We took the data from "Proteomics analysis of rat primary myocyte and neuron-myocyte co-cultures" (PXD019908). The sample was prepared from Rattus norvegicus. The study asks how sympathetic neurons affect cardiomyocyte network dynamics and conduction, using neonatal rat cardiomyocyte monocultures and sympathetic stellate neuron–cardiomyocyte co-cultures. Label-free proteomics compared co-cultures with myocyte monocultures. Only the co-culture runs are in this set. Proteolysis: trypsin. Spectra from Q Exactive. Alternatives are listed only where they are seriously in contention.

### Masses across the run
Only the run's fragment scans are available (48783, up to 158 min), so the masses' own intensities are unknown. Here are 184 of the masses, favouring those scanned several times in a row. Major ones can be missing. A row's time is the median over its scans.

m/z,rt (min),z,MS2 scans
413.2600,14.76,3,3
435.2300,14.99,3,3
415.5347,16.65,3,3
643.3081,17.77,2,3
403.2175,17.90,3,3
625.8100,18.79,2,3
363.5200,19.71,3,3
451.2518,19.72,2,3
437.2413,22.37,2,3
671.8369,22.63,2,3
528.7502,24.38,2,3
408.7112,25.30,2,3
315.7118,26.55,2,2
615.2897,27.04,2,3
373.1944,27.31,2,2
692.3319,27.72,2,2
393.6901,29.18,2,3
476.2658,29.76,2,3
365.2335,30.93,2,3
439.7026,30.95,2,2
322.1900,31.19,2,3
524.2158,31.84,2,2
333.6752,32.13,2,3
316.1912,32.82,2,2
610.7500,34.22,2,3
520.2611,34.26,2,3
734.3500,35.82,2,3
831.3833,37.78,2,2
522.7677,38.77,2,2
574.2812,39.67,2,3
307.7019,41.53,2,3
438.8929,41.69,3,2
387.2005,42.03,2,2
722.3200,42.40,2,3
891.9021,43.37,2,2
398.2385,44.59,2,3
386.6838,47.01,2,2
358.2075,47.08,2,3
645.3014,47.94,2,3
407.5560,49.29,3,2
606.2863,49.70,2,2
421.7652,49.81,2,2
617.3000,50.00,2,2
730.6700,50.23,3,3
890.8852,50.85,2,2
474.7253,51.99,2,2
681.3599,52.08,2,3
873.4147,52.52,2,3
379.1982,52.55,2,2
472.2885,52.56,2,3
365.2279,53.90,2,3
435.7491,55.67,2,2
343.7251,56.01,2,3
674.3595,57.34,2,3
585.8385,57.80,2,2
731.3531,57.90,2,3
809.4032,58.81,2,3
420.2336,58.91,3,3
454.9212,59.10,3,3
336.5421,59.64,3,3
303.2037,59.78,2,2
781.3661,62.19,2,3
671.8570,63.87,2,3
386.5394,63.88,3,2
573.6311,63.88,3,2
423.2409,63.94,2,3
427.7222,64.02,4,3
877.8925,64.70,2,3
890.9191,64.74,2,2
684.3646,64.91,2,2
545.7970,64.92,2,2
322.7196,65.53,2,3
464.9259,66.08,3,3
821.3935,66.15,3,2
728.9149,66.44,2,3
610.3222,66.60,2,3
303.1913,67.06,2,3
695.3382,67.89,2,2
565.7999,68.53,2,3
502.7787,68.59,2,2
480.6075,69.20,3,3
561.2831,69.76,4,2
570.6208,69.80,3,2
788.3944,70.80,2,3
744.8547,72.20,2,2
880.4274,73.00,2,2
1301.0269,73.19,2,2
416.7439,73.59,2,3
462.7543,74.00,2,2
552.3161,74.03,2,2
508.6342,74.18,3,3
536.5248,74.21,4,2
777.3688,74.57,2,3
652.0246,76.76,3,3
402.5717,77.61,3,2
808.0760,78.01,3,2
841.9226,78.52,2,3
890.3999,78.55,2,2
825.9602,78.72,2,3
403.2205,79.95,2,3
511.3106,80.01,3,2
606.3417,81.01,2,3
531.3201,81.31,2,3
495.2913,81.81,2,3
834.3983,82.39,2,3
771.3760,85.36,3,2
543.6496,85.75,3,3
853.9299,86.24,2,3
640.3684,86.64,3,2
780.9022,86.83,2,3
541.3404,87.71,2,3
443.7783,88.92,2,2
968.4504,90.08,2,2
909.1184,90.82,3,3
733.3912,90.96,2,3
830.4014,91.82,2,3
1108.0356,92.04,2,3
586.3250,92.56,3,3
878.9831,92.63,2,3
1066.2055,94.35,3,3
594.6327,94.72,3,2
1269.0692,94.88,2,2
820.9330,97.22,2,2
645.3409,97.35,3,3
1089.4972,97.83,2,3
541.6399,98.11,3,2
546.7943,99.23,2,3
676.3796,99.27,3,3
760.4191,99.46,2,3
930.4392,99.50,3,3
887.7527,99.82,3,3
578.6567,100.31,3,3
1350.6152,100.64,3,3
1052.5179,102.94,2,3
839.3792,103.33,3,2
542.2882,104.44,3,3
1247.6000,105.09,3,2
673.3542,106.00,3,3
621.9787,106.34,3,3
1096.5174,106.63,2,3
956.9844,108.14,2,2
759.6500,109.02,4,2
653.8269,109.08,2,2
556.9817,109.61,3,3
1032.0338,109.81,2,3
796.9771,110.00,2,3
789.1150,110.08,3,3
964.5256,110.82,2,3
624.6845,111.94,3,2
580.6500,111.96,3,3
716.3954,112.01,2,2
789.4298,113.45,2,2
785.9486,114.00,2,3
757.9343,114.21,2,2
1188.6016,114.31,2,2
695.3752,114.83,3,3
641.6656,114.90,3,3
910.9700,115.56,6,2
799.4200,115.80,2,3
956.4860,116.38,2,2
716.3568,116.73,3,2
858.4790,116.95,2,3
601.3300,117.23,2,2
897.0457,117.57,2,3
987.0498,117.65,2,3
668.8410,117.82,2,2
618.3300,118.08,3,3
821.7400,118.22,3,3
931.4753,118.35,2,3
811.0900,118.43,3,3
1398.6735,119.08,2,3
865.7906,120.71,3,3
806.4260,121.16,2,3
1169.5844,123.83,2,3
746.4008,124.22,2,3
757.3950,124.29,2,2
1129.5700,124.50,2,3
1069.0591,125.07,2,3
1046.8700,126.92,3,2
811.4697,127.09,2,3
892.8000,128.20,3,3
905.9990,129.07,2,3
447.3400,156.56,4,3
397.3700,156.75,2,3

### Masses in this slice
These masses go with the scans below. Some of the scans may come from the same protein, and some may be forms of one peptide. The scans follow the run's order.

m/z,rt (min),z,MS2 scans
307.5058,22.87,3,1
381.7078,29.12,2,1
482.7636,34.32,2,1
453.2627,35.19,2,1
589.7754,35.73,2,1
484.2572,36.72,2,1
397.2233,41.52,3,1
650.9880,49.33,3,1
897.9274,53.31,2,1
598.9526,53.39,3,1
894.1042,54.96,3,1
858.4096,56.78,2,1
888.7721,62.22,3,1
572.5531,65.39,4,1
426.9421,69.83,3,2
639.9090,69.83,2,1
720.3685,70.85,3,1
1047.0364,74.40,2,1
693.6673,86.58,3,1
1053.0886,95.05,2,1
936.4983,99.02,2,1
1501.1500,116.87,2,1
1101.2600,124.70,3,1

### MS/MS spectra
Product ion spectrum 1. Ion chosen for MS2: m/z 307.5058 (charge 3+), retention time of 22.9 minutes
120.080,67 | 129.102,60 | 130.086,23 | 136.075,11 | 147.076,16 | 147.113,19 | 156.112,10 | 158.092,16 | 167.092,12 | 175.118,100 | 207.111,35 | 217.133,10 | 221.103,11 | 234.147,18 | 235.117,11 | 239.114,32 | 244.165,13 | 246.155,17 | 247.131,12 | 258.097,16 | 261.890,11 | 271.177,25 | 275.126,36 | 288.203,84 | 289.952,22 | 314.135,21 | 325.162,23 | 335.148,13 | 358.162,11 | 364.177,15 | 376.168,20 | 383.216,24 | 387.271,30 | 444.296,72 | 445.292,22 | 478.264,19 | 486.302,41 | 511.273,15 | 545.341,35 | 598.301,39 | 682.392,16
What it could be: {"THHTGVIR": "99%"}
From: Iron-sulfur cluster assembly factor IBA57, mitochondrial (Iba57, D4ADG2)
Peak annotations:
158.092  y1-NH3
175.118  y1
221.103  b2-H2O
239.114  b2
247.131  internal HH-CO
271.177  y2-NH3
275.126  internal HH
288.203  y2
358.162  b3-H2O
376.168  b3
387.271  y3
444.296  y4
545.341  y5
682.392  y6

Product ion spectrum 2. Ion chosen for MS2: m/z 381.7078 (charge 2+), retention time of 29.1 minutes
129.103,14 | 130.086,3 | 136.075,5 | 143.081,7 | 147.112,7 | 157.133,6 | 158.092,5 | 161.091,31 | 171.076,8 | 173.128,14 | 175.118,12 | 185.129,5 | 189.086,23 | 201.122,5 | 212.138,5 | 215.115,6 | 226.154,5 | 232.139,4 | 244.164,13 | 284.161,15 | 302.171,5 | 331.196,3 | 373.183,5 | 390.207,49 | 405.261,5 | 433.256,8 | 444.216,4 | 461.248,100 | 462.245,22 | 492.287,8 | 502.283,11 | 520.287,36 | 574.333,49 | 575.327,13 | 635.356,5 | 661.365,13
What it could be: {"TSLAGTGR": "99%"}
From: Myosin-binding protein C, cardiac-type (Mybpc3, P56741)
Peak annotations:
157.133  internal LA-CO
158.092  y1-NH3
161.091  a2
171.076  b2-H2O
173.128  internal SL-CO
175.118  y1
185.129  internal LA
189.086  b2
201.122  internal SL
215.115  y2-NH3
232.139  y2
284.161  b3-H2O
302.171  b3
373.183  y4-NH3
390.207  y4
444.216  y5-NH3
461.248  y5
574.333  y6
661.365  y7

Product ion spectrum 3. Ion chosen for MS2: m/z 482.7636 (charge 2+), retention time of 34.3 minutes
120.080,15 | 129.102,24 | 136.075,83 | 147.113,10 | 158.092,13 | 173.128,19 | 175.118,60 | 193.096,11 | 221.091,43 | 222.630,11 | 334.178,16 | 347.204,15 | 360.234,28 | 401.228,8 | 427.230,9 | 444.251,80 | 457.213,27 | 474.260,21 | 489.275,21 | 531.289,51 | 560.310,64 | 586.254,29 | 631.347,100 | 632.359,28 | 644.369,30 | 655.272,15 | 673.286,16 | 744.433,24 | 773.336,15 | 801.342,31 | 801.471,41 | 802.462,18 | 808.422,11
What it could be: {"YGLAAEGKR": "99%"}
From: Myosin-binding protein C, cardiac-type (Mybpc3, P56741)
Peak annotations:
136.075  Imm-Y
158.092  y1-NH3
175.118  y1
193.096  a2
221.091  b2
334.178  b3
360.234  y3
401.228  y8²⁺
489.275  y4
560.310  y5
631.347  y6
744.433  y7

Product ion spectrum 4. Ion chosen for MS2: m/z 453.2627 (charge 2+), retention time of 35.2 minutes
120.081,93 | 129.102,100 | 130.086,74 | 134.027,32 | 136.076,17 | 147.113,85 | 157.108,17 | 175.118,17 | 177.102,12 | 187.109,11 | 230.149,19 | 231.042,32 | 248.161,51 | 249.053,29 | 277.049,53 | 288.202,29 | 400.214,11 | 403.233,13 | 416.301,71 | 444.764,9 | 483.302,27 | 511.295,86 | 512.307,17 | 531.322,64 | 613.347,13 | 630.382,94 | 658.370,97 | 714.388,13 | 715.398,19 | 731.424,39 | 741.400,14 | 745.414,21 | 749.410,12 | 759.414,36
What it could be: {"RPVSAFTK": "95%"}
From: Myosin-binding protein C, cardiac-type (Mybpc3, P56741)
Peak annotations:
120.081  Imm-F
129.102  y1-H2O
130.086  y1-NH3
147.113  y1
187.109  internal VS
230.149  y2-H2O
248.161  y2
483.302  a5
511.295  b5
658.370  b6
731.424  a7
741.400  b7-H2O
749.410  y7
759.414  b7

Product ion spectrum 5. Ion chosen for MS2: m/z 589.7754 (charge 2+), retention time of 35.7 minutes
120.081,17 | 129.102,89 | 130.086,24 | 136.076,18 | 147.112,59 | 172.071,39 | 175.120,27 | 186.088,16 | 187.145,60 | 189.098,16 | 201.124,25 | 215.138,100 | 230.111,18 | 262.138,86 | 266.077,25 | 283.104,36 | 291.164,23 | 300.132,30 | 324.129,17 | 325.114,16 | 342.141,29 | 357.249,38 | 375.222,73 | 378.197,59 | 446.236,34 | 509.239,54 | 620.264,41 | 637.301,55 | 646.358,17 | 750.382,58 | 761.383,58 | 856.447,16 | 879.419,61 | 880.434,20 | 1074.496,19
What it could be: {"NGQEIQMSGSK": "99%"}
From: a variant or close relative of Myosin-binding protein C, cardiac-type (Mybpc3, P56741)
Peak annotations:
129.102  y1-H2O
130.086  y1-NH3
147.112  y1
172.071  b2
283.104  b3-NH3
291.164  y3
300.132  b3
378.197  y4
509.239  y5
620.264  y6-NH3
637.301  y6
750.382  y7
879.419  y8

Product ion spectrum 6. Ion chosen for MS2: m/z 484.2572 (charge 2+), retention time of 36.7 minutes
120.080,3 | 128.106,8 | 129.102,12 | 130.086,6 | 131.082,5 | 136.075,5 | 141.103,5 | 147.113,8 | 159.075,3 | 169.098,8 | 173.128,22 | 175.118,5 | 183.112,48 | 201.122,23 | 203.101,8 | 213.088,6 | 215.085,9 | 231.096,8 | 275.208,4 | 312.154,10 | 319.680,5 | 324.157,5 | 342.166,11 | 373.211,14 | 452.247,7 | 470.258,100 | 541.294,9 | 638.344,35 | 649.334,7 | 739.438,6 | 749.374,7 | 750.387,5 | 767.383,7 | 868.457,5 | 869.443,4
What it could be: {"VTEPAPPEK": "99%"}
From: Myosin-binding protein C, cardiac-type (Mybpc3, P56741)
Peak annotations:
129.102  y1-H2O
130.086  y1-NH3
141.103  internal PA-CO
147.113  y1
169.098  internal PA
173.128  a2
183.112  b2-H2O
201.122  b2
203.101  internal TE-CO
213.088  internal TE-H2O
231.096  internal TE
312.154  b3-H2O
319.680  y6²⁺
324.157  internal PPE
373.211  y3
452.247  y4-H2O
470.258  y4
541.294  y5
638.344  y6
749.374  y7-H2O
767.383  y7
868.457  y8

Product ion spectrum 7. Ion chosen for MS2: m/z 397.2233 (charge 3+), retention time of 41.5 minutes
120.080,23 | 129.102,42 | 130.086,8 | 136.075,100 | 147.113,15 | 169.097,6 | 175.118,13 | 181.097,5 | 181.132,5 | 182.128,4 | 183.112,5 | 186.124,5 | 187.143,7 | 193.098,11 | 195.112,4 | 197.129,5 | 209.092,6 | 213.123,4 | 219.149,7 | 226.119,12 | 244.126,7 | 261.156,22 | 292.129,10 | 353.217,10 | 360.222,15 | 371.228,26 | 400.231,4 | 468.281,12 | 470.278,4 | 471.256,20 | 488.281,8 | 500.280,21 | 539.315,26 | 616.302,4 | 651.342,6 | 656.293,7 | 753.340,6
What it could be: {"KLEPAYQVNK": "99%"}
From: Myosin-binding protein C, cardiac-type (Mybpc3, P56741)
Peak annotations:
129.102  y1-H2O
130.086  y1-NH3
136.075  Imm-Y
147.113  y1
169.097  internal PA
244.126  y2-NH3
261.156  y2
292.129  internal YQ
353.217  b3-H2O
360.222  y3
371.228  b3
468.281  b4
471.256  y4-NH3
488.281  y4
539.315  b5
651.342  y5

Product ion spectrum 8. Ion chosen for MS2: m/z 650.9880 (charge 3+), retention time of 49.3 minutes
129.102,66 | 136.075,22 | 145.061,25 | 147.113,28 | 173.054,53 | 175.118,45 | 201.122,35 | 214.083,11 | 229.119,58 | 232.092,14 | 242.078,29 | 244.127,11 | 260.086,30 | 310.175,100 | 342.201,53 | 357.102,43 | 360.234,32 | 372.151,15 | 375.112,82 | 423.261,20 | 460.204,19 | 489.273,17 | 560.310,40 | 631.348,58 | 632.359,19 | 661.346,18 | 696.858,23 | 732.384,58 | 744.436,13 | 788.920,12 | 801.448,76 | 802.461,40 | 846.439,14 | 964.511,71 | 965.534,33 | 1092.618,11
Compared with scan 3, this peptide measures about 986.43 Da heavier. Shared peaks include that scan's y1, y3, y4, y5, y6 and y7.
What it could be: {"DGSDIAANDKYGLAAEGKR": "99%"}
From: Myosin-binding protein C, cardiac-type (Mybpc3, P56741)
Peak annotations:
136.075  Imm-Y
145.061  a2
173.054  b2
175.118  y1
201.122  internal DI-CO
229.119  internal DI
232.092  a3
242.078  b3-H2O
244.127  internal DK
260.086  b3
357.102  b4-H2O
360.234  y3
372.151  internal AAND
375.112  b4
489.273  y4
560.310  y5
631.348  y6
661.346  y12²⁺
696.858  y13²⁺
732.384  y14²⁺
744.436  y7
788.920  y15²⁺
801.448  y8
846.439  y16²⁺
964.511  y9
1092.618  y10

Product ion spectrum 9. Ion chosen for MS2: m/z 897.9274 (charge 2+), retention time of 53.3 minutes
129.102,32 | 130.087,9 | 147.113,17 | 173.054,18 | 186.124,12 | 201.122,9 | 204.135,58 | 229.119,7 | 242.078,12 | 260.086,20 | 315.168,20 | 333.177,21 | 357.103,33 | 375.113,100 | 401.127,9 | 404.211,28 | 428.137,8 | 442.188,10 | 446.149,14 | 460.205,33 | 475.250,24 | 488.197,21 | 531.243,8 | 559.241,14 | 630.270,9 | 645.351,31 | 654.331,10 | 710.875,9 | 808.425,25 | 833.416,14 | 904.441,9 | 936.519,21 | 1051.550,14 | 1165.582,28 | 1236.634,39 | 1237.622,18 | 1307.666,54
Relative to scan 8, the neutral mass is about 156.10 Da lighter. The peaks in common include that scan's b2, b3 and b4. Moved by the same mass: that scan's y3 to 204.135 (y2 here), y4 to 333.177 (y3 here), y5 to 404.211 (y4 here), y6 to 475.250 (y5 here), y8 to 645.351 (y7 here).
What it could be: {"DGSDIAANDKYGLAAEGK": "99%"}
From: Myosin-binding protein C, cardiac-type (Mybpc3, P56741)
Peak annotations:
129.102  y1-H2O
130.087  y1-NH3
147.113  y1
173.054  b2
186.124  y2-H2O
201.122  internal DI-CO
204.135  y2
229.119  internal DI
242.078  b3-H2O
260.086  b3
315.168  y3-H2O
333.177  y3
357.103  b4-H2O
375.113  b4
404.211  y4
460.205  a5
475.250  y5
488.197  b5
531.243  a6
559.241  b6
630.270  b7
645.351  y7
654.331  y13²⁺
710.875  y14²⁺
808.425  y8
936.519  y9
1051.550  y10
1165.582  y11
1236.634  y12
1307.666  y13

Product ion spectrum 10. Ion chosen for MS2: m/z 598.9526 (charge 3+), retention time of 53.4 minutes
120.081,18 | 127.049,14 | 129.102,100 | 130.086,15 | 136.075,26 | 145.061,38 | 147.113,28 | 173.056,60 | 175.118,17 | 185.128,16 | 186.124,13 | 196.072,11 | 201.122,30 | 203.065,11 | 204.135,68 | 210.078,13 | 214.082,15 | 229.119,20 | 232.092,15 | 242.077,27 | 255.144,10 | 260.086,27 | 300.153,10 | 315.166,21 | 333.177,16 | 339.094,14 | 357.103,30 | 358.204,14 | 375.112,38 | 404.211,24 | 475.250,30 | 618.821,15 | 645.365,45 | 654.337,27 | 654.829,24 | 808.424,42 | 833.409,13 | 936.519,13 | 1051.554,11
The same neutral mass as scan 9, at another charge and at about the same time. Recurring here: scan 9's y3, y4, y5, y7, y8, y9, y10 and y13²⁺.
What it could be: {"DGSDIAANDKYGLAAEGK": "99%"}
From: Myosin-binding protein C, cardiac-type (Mybpc3, P56741)
Peak annotations:
129.102  y1-H2O
130.086  y1-NH3
136.075  Imm-Y
145.061  a2
147.113  y1
173.056  b2
185.128  internal IA
186.124  y2-H2O
203.065  internal SD
204.135  y2
229.119  internal DI
232.092  a3
242.077  b3-H2O
260.086  b3
315.166  y3-H2O
333.177  y3
357.103  b4-H2O
375.112  b4
404.211  y4
475.250  y5
618.821  y12²⁺
645.365  y7
654.337  y13²⁺
808.424  y8
936.519  y9
1051.554  y10

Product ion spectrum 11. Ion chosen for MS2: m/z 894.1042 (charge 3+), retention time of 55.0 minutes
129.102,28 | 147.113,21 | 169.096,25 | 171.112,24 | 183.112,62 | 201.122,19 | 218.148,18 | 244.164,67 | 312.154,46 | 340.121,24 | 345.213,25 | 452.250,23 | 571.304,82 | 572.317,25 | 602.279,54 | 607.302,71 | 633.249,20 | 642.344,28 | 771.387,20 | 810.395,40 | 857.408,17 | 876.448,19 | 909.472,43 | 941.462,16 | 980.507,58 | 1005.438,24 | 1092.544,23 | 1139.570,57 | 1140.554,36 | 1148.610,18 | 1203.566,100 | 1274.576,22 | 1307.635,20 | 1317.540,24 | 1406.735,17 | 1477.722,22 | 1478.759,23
What it could be: {"VTEPAPPEKAESAVAPTSM[+15.9949]EAPETPK": "90%"}
From: Myosin-binding protein C, cardiac-type (Mybpc3, P56741)
Peak annotations:
129.102  y1-H2O
147.113  y1
169.096  internal PA
171.112  internal AV
183.112  b2-H2O
201.122  b2
244.164  y2
312.154  b3-H2O
345.213  y3
452.250  internal PPEK
571.304  y5
602.279  y11²⁺
633.249  internal PTSM[+15.9949]EA
642.344  y6
771.387  y7
857.408  y17-H2O²⁺
1005.438  y9
1203.566  y11
1274.576  y12
1307.635  b13
1406.735  b14

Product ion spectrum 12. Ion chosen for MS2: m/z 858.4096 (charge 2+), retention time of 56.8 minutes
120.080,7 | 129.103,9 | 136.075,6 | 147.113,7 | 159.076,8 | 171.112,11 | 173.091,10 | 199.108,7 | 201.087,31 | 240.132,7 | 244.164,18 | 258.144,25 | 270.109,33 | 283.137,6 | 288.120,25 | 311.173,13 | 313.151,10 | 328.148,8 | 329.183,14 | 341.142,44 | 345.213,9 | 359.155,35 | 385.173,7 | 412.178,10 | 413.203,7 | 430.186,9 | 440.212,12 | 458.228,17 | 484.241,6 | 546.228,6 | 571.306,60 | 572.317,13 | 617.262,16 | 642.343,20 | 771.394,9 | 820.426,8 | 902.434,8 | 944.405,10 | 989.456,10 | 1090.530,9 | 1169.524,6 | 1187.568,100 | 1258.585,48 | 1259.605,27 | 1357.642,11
Against scan 11, this peptide measures about 964.49 Da lighter. The peaks in common include scan 11's y1, y2, y3, y5, y6 and y7.
What it could be: {"AESAVAPTSMEAPETPK": "99%"}
From: Myosin-binding protein C, cardiac-type (Mybpc3, P56741)
Peak annotations:
129.103  y1-H2O
147.113  y1
159.076  internal SA
171.112  internal AV
173.091  a2
199.108  internal PT
201.087  b2
240.132  internal SAV-H2O
244.164  y2
258.144  internal SAV
270.109  b3-H2O
288.120  b3
328.148  internal PET
329.183  internal SAVA
341.142  b4-H2O
345.213  y3
359.155  b4
440.212  b5-H2O
458.228  b5
571.306  y5
617.262  internal PTSMEA
642.343  y6
771.394  y7
902.434  y8
989.456  y9
1090.530  y10
1187.568  y11
1258.585  y12
1357.642  y13

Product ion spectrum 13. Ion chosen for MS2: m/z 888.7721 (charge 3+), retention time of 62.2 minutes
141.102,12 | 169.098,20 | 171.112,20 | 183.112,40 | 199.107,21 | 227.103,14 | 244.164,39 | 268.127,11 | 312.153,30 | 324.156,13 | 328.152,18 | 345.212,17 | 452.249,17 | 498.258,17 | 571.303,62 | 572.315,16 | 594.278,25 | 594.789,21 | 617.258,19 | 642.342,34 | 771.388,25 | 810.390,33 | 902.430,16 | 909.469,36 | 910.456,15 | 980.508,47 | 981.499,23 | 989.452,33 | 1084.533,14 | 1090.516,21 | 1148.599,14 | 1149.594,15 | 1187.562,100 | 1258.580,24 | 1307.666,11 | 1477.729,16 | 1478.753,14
Against scan 11, the neutral mass is about 16.00 Da lighter. Recurring here: scan 11's y2, y3, y5, y6 and y7. Moved by the same mass, divided by the ion's charge: that scan's y9 to 989.452, y11 to 1187.562, y11²⁺ to 594.278, y12 to 1258.580.
What it could be: {"VTEPAPPEKAESAVAPTSMEAPETPK": "99%"}
From: Myosin-binding protein C, cardiac-type (Mybpc3, P56741)
Peak annotations:
141.102  internal PA-CO
169.098  internal PA
171.112  internal AV
183.112  b2-H2O
199.107  internal PT
227.103  internal EP
244.164  y2
312.153  b3-H2O
324.156  internal PPE
345.212  y3
452.249  internal PPEK
498.258  b5
571.303  y5
594.278  y11²⁺
617.258  internal PTSMEA
642.342  y6
771.388  y7
902.430  y8
989.452  y9
1090.516  y10
1149.594  b11
1187.562  y11
1258.580  y12
1307.666  b13
1477.729  b15

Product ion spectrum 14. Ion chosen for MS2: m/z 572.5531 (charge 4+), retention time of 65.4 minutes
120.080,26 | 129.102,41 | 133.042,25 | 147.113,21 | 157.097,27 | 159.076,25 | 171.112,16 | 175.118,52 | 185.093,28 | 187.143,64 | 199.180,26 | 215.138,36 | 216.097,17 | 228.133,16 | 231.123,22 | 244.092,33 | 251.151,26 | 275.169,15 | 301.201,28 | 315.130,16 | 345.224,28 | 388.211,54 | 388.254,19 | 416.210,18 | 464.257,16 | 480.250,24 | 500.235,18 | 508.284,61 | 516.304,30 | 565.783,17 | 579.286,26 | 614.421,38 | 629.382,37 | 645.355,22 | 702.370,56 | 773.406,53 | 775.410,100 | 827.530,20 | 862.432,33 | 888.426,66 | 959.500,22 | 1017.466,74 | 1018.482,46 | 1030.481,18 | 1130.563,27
What it could be: {"KHHLIINEATLEDAGHYAVR": "99%"}
From: Myosin-binding protein C, cardiac-type (Mybpc3, P56741)
Peak annotations:
175.118  y1
244.092  internal DAG
315.130  internal NEA
345.224  y3
388.211  internal HHL
500.235  y9-H2O²⁺
508.284  y4
516.304  b4
565.783  y10²⁺
629.382  b5
645.355  y5
702.370  y6
773.406  y7
888.426  y8
1017.466  y9
1130.563  y10

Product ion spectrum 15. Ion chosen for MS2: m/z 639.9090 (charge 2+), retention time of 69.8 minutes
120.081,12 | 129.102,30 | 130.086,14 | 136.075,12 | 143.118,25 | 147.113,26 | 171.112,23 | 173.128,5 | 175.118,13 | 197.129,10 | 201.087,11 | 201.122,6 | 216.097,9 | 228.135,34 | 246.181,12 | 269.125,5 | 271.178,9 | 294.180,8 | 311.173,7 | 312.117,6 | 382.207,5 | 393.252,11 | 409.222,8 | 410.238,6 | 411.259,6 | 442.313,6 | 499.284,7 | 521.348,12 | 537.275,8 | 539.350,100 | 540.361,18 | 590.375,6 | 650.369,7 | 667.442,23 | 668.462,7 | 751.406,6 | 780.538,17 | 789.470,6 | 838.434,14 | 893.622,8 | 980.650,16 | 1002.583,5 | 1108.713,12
What it could be: {"VAGASLLKPPVVK": "99%"}
From: Myosin-binding protein C, cardiac-type (Mybpc3, P56741)
Peak annotations:
129.102  y1-H2O
130.086  y1-NH3
143.118  a2
147.113  y1
171.112  b2
173.128  internal SL-CO
197.129  internal PV
201.122  internal SL
216.097  internal GAS
228.135  b3
246.181  y2
294.180  internal PPV
393.252  internal PPVV
499.284  b6
539.350  y5
590.375  y12²⁺
667.442  y6
780.538  y7
893.622  y8
980.650  y9
1108.713  y11

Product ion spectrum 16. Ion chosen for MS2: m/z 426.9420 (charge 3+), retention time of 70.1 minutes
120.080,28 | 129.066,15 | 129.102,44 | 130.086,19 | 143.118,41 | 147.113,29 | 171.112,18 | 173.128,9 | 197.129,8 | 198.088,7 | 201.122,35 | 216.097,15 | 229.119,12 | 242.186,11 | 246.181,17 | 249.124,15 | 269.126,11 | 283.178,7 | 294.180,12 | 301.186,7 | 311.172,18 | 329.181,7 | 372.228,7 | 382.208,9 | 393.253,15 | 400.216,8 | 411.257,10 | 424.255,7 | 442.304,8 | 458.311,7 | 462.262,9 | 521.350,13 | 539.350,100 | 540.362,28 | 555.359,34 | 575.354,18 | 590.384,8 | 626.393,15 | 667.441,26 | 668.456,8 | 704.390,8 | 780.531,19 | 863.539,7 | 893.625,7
Same neutral mass as scan 15, at another charge and at about the same time. The peaks in common include that scan's b2, y1, y2, y5, y6, y7, y8 and y12²⁺.
What it could be: {"VAGASLLKPPVVK": "99%"}
From: Myosin-binding protein C, cardiac-type (Mybpc3, P56741)
Peak annotations:
129.102  y1-H2O
130.086  y1-NH3
143.118  a2
147.113  y1
171.112  b2
173.128  y3²⁺
198.088  internal GAS-H2O
216.097  internal GAS
246.181  y2
294.180  internal PPV
329.181  internal GASL
442.304  y4
539.350  y5
590.384  y12²⁺
667.441  y6
780.531  y7
893.625  y8

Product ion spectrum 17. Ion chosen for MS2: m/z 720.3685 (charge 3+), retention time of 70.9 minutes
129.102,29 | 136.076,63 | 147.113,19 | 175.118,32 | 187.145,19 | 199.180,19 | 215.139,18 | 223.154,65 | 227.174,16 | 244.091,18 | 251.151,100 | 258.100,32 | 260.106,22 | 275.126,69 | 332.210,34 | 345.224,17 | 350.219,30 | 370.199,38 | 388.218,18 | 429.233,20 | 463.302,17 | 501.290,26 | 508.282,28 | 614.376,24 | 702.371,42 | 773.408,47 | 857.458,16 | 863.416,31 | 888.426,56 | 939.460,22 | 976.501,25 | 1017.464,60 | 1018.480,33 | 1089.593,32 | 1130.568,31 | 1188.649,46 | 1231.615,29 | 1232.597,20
Compared with scan 14, the neutral mass is about 128.10 Da lighter. The peaks in common include scan 14's y1, y3, y4, y6, y7, y8, y9 and y10. Shifted by that mass: that scan's b5 to 501.290 (b4 here).
What it could be: {"HHLIINEATLEDAGHYAVR": "99%"}
From: Myosin-binding protein C, cardiac-type (Mybpc3, P56741)
Peak annotations:
136.076  Imm-Y
175.118  y1
187.145  internal TL-CO
199.180  internal LI-CO
215.139  internal TL
227.174  internal LI
244.091  internal NE
251.151  b4²⁺
275.126  b2
345.224  y3
370.199  b3-H2O
429.233  b7²⁺
501.290  b4
508.282  y4
614.376  b5
702.371  y6
773.408  y7
857.458  b7
888.426  y8
1017.464  y9
1130.568  y10
1231.615  y11

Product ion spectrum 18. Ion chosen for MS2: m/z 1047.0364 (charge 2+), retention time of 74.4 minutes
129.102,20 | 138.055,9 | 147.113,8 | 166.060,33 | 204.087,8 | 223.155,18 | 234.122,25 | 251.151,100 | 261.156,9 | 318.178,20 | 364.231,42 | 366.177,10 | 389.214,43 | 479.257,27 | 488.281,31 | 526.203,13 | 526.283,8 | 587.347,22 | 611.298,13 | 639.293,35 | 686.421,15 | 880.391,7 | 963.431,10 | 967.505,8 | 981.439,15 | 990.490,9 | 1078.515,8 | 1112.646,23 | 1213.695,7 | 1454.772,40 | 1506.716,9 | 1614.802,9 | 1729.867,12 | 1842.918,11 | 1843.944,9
What it could be: {"IHLDC[+57.0215]PGSTPDTIVVVAGNK": "99%"}
From: Myosin-binding protein C, cardiac-type (Mybpc3, P56741)
Peak annotations:
129.102  y1-H2O
147.113  y1
223.155  a2
251.151  b2
261.156  y2
318.178  y3
364.231  b3
366.177  internal HLD
389.214  y4
479.257  b4
488.281  y5
526.203  internal HLDC[+57.0215]
526.283  internal PDTIV
587.347  y6
611.298  a5
639.293  b5
686.421  y7
880.391  b8
963.431  b9-H2O
981.439  b9
990.490  y19²⁺
1078.515  b10
1112.646  y11
1213.695  y12
1454.772  y15
1506.716  b14
1614.802  y16
1729.867  y17
1842.918  y18

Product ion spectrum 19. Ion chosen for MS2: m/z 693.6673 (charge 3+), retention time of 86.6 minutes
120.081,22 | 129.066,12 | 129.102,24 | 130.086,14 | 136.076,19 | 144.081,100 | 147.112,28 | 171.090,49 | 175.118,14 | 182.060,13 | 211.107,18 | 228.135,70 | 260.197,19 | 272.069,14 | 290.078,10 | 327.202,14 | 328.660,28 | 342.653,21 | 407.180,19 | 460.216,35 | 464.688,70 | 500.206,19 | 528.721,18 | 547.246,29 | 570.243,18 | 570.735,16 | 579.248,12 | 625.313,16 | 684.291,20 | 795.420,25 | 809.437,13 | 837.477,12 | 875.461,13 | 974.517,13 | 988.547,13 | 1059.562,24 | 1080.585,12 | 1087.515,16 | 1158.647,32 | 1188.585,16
What it could be: {"RTSDSHEDAGTLDFSSLLK": "99%"}
From: Myosin-binding protein C, cardiac-type (Mybpc3, P56741)
Peak annotations:
120.081  Imm-F
129.066  internal AG
129.102  y1-H2O
130.086  y1-NH3
147.112  y1
260.197  y2
342.653  b6²⁺
407.180  b7²⁺
460.216  b4
464.688  b8²⁺
500.206  b9²⁺
528.721  b10²⁺
547.246  b5
570.243  b11-H2O²⁺
570.735  b11-NH3²⁺
579.248  b11²⁺
625.313  y12-NH3²⁺
684.291  b13-H2O²⁺
809.437  y7
1080.585  y10

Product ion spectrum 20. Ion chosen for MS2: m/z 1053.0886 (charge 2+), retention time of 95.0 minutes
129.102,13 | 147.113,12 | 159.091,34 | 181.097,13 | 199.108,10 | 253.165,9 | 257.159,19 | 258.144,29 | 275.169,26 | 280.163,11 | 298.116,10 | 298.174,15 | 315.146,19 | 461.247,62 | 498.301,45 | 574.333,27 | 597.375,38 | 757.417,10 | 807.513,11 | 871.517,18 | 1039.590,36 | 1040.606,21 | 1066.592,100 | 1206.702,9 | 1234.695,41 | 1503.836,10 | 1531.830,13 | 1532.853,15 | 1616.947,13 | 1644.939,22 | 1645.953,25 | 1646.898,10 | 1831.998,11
What it could be: {"LRLDVPISGDPAPTVIWQK": "99%"}
From: Myosin-binding protein C, cardiac-type (Mybpc3, P56741)
Peak annotations:
129.102  y1-H2O
147.113  y1
159.091  Imm-W
181.097  internal PT-H2O
199.108  internal PT
253.165  b2-NH3
257.159  y2-H2O
258.144  y2-NH3
275.169  y2
280.163  internal PIS-H2O
298.174  internal PIS
315.146  internal WQ
461.247  y3
498.301  b4
574.333  y4
597.375  b5
757.417  y6-NH3
807.513  b7
871.517  y7
1039.590  y9
1066.592  b10
1234.695  b12
1531.830  b15
1644.939  b16
1645.953  b16 13C

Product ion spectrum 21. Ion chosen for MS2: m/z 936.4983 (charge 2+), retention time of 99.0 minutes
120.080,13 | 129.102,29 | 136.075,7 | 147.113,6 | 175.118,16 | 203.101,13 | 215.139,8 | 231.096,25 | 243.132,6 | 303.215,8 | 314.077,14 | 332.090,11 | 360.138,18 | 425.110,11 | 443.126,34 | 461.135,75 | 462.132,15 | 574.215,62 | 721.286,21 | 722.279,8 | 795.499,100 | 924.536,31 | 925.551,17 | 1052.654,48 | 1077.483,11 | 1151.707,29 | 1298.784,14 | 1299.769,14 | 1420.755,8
What it could be: {"C[+39.9949]STELFVKEPPVLITR": "70%"}
From: Myosin-binding protein C, cardiac-type (Mybpc3, P56741), if the peptide is right
Peak annotations:
120.080  Imm-F
175.118  y1
203.101  internal TE-CO
215.139  internal IT
231.096  internal TE
243.132  internal EL
314.077  b3-H2O
332.090  b3
443.126  b4-H2O
461.135  b4
574.215  b5
721.286  b6
795.499  y7
924.536  y8
1052.654  y9
1077.483  b9
1151.707  y10
1298.784  y11

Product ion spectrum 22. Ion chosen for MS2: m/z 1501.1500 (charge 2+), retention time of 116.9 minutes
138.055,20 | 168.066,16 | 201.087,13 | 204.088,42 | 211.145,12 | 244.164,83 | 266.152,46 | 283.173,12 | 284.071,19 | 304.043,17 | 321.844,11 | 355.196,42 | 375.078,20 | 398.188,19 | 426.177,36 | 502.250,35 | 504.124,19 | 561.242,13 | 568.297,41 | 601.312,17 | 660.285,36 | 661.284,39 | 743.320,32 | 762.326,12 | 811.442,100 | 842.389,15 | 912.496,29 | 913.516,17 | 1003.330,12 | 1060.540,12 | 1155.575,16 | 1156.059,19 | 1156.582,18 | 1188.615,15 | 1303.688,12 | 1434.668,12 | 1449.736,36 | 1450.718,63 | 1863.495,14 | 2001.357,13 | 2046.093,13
What it could be: no confident match

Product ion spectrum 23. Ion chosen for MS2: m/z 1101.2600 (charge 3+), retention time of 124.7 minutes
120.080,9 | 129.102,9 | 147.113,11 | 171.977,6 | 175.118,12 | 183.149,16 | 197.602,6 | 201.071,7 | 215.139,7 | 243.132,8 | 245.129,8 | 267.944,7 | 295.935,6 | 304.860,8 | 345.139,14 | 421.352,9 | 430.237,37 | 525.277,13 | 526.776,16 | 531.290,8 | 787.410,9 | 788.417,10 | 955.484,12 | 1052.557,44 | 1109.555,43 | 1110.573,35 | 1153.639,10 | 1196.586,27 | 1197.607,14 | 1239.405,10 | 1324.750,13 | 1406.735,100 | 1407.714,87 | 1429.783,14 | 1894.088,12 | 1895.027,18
What it could be: {"VRGPDASPFLLGLLTN[+0.9840]ELPLSGPPAGATQPSAR picked at isotope +1": "70%", "VRGPDASPFLLGLLTNELPLSGPPAGATQPSAR picked at isotope +2": "20%"}
From: Iron-sulfur cluster assembly factor IBA57, mitochondrial (Iba57, D4ADG2)
Peak annotations for the leading candidate:
120.080  b2-NH3²⁺
175.118  y1
215.139  internal LT
243.132  internal EL
245.129  internal PF
430.237  y4
525.277  b5
526.776  y11²⁺
787.410  y8
788.417  y8 13C
955.484  y10
1052.557  y11
1109.555  y12
1153.639  b11
1196.586  y13
1406.735  y15
1895.027  b18

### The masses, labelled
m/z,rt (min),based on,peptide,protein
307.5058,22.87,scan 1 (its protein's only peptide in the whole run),THHTGVIR,Iba57 (rests on one peptide)
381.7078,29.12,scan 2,TSLAGTGR,Mybpc3
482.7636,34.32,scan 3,YGLAAEGKR,Mybpc3
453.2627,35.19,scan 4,RPVSAFTK,Mybpc3
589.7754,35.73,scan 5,NGQEIQMSGSK,a variant or close relative of Mybpc3
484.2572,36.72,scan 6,VTEPAPPEK,Mybpc3
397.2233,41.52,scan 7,KLEPAYQVNK,Mybpc3
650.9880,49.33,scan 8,DGSDIAANDKYGLAAEGKR,Mybpc3
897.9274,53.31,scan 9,DGSDIAANDKYGLAAEGK,Mybpc3
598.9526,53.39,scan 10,DGSDIAANDKYGLAAEGK,Mybpc3
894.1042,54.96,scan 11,VTEPAPPEKAESAVAPTSM[+15.9949]EAPETPK,Mybpc3
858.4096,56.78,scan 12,AESAVAPTSMEAPETPK,Mybpc3
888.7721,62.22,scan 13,VTEPAPPEKAESAVAPTSMEAPETPK,Mybpc3
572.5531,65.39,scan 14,KHHLIINEATLEDAGHYAVR,Mybpc3
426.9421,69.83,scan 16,VAGASLLKPPVVK,Mybpc3
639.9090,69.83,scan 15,VAGASLLKPPVVK,Mybpc3
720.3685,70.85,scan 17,HHLIINEATLEDAGHYAVR,Mybpc3
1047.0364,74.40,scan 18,IHLDC[+57.0215]PGSTPDTIVVVAGNK,Mybpc3
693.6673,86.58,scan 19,RTSDSHEDAGTLDFSSLLK,Mybpc3
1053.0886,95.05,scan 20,LRLDVPISGDPAPTVIWQK,Mybpc3
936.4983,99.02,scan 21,C[+39.9949]STELFVKEPPVLITR (uncertain),"Mybpc3, if the peptide is right"
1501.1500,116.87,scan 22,not assigned,-
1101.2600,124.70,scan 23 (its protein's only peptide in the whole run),VRGPDASPFLLGLLTN[+0.9840]ELPLSGPPAGATQPSAR picked at isotope +1 (uncertain),Iba57 (rests on one peptide)

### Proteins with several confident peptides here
- Scans 1 and 23: 2 peptides of Iron-sulfur cluster assembly factor IBA57, mitochondrial (Iba57, D4ADG2). These scans cover residues 61-93 and 270-277 of its 358 residues.
- Scans 2, 3, 4, 5, 6, 7, 8, 9, 10, 11, 12, 13, 14, 15, 16, 17, 18, 19 and 20: 16 peptides of Myosin-binding protein C, cardiac-type (Mybpc3, P56741) or of its close relatives. Scan 21 may belong here too.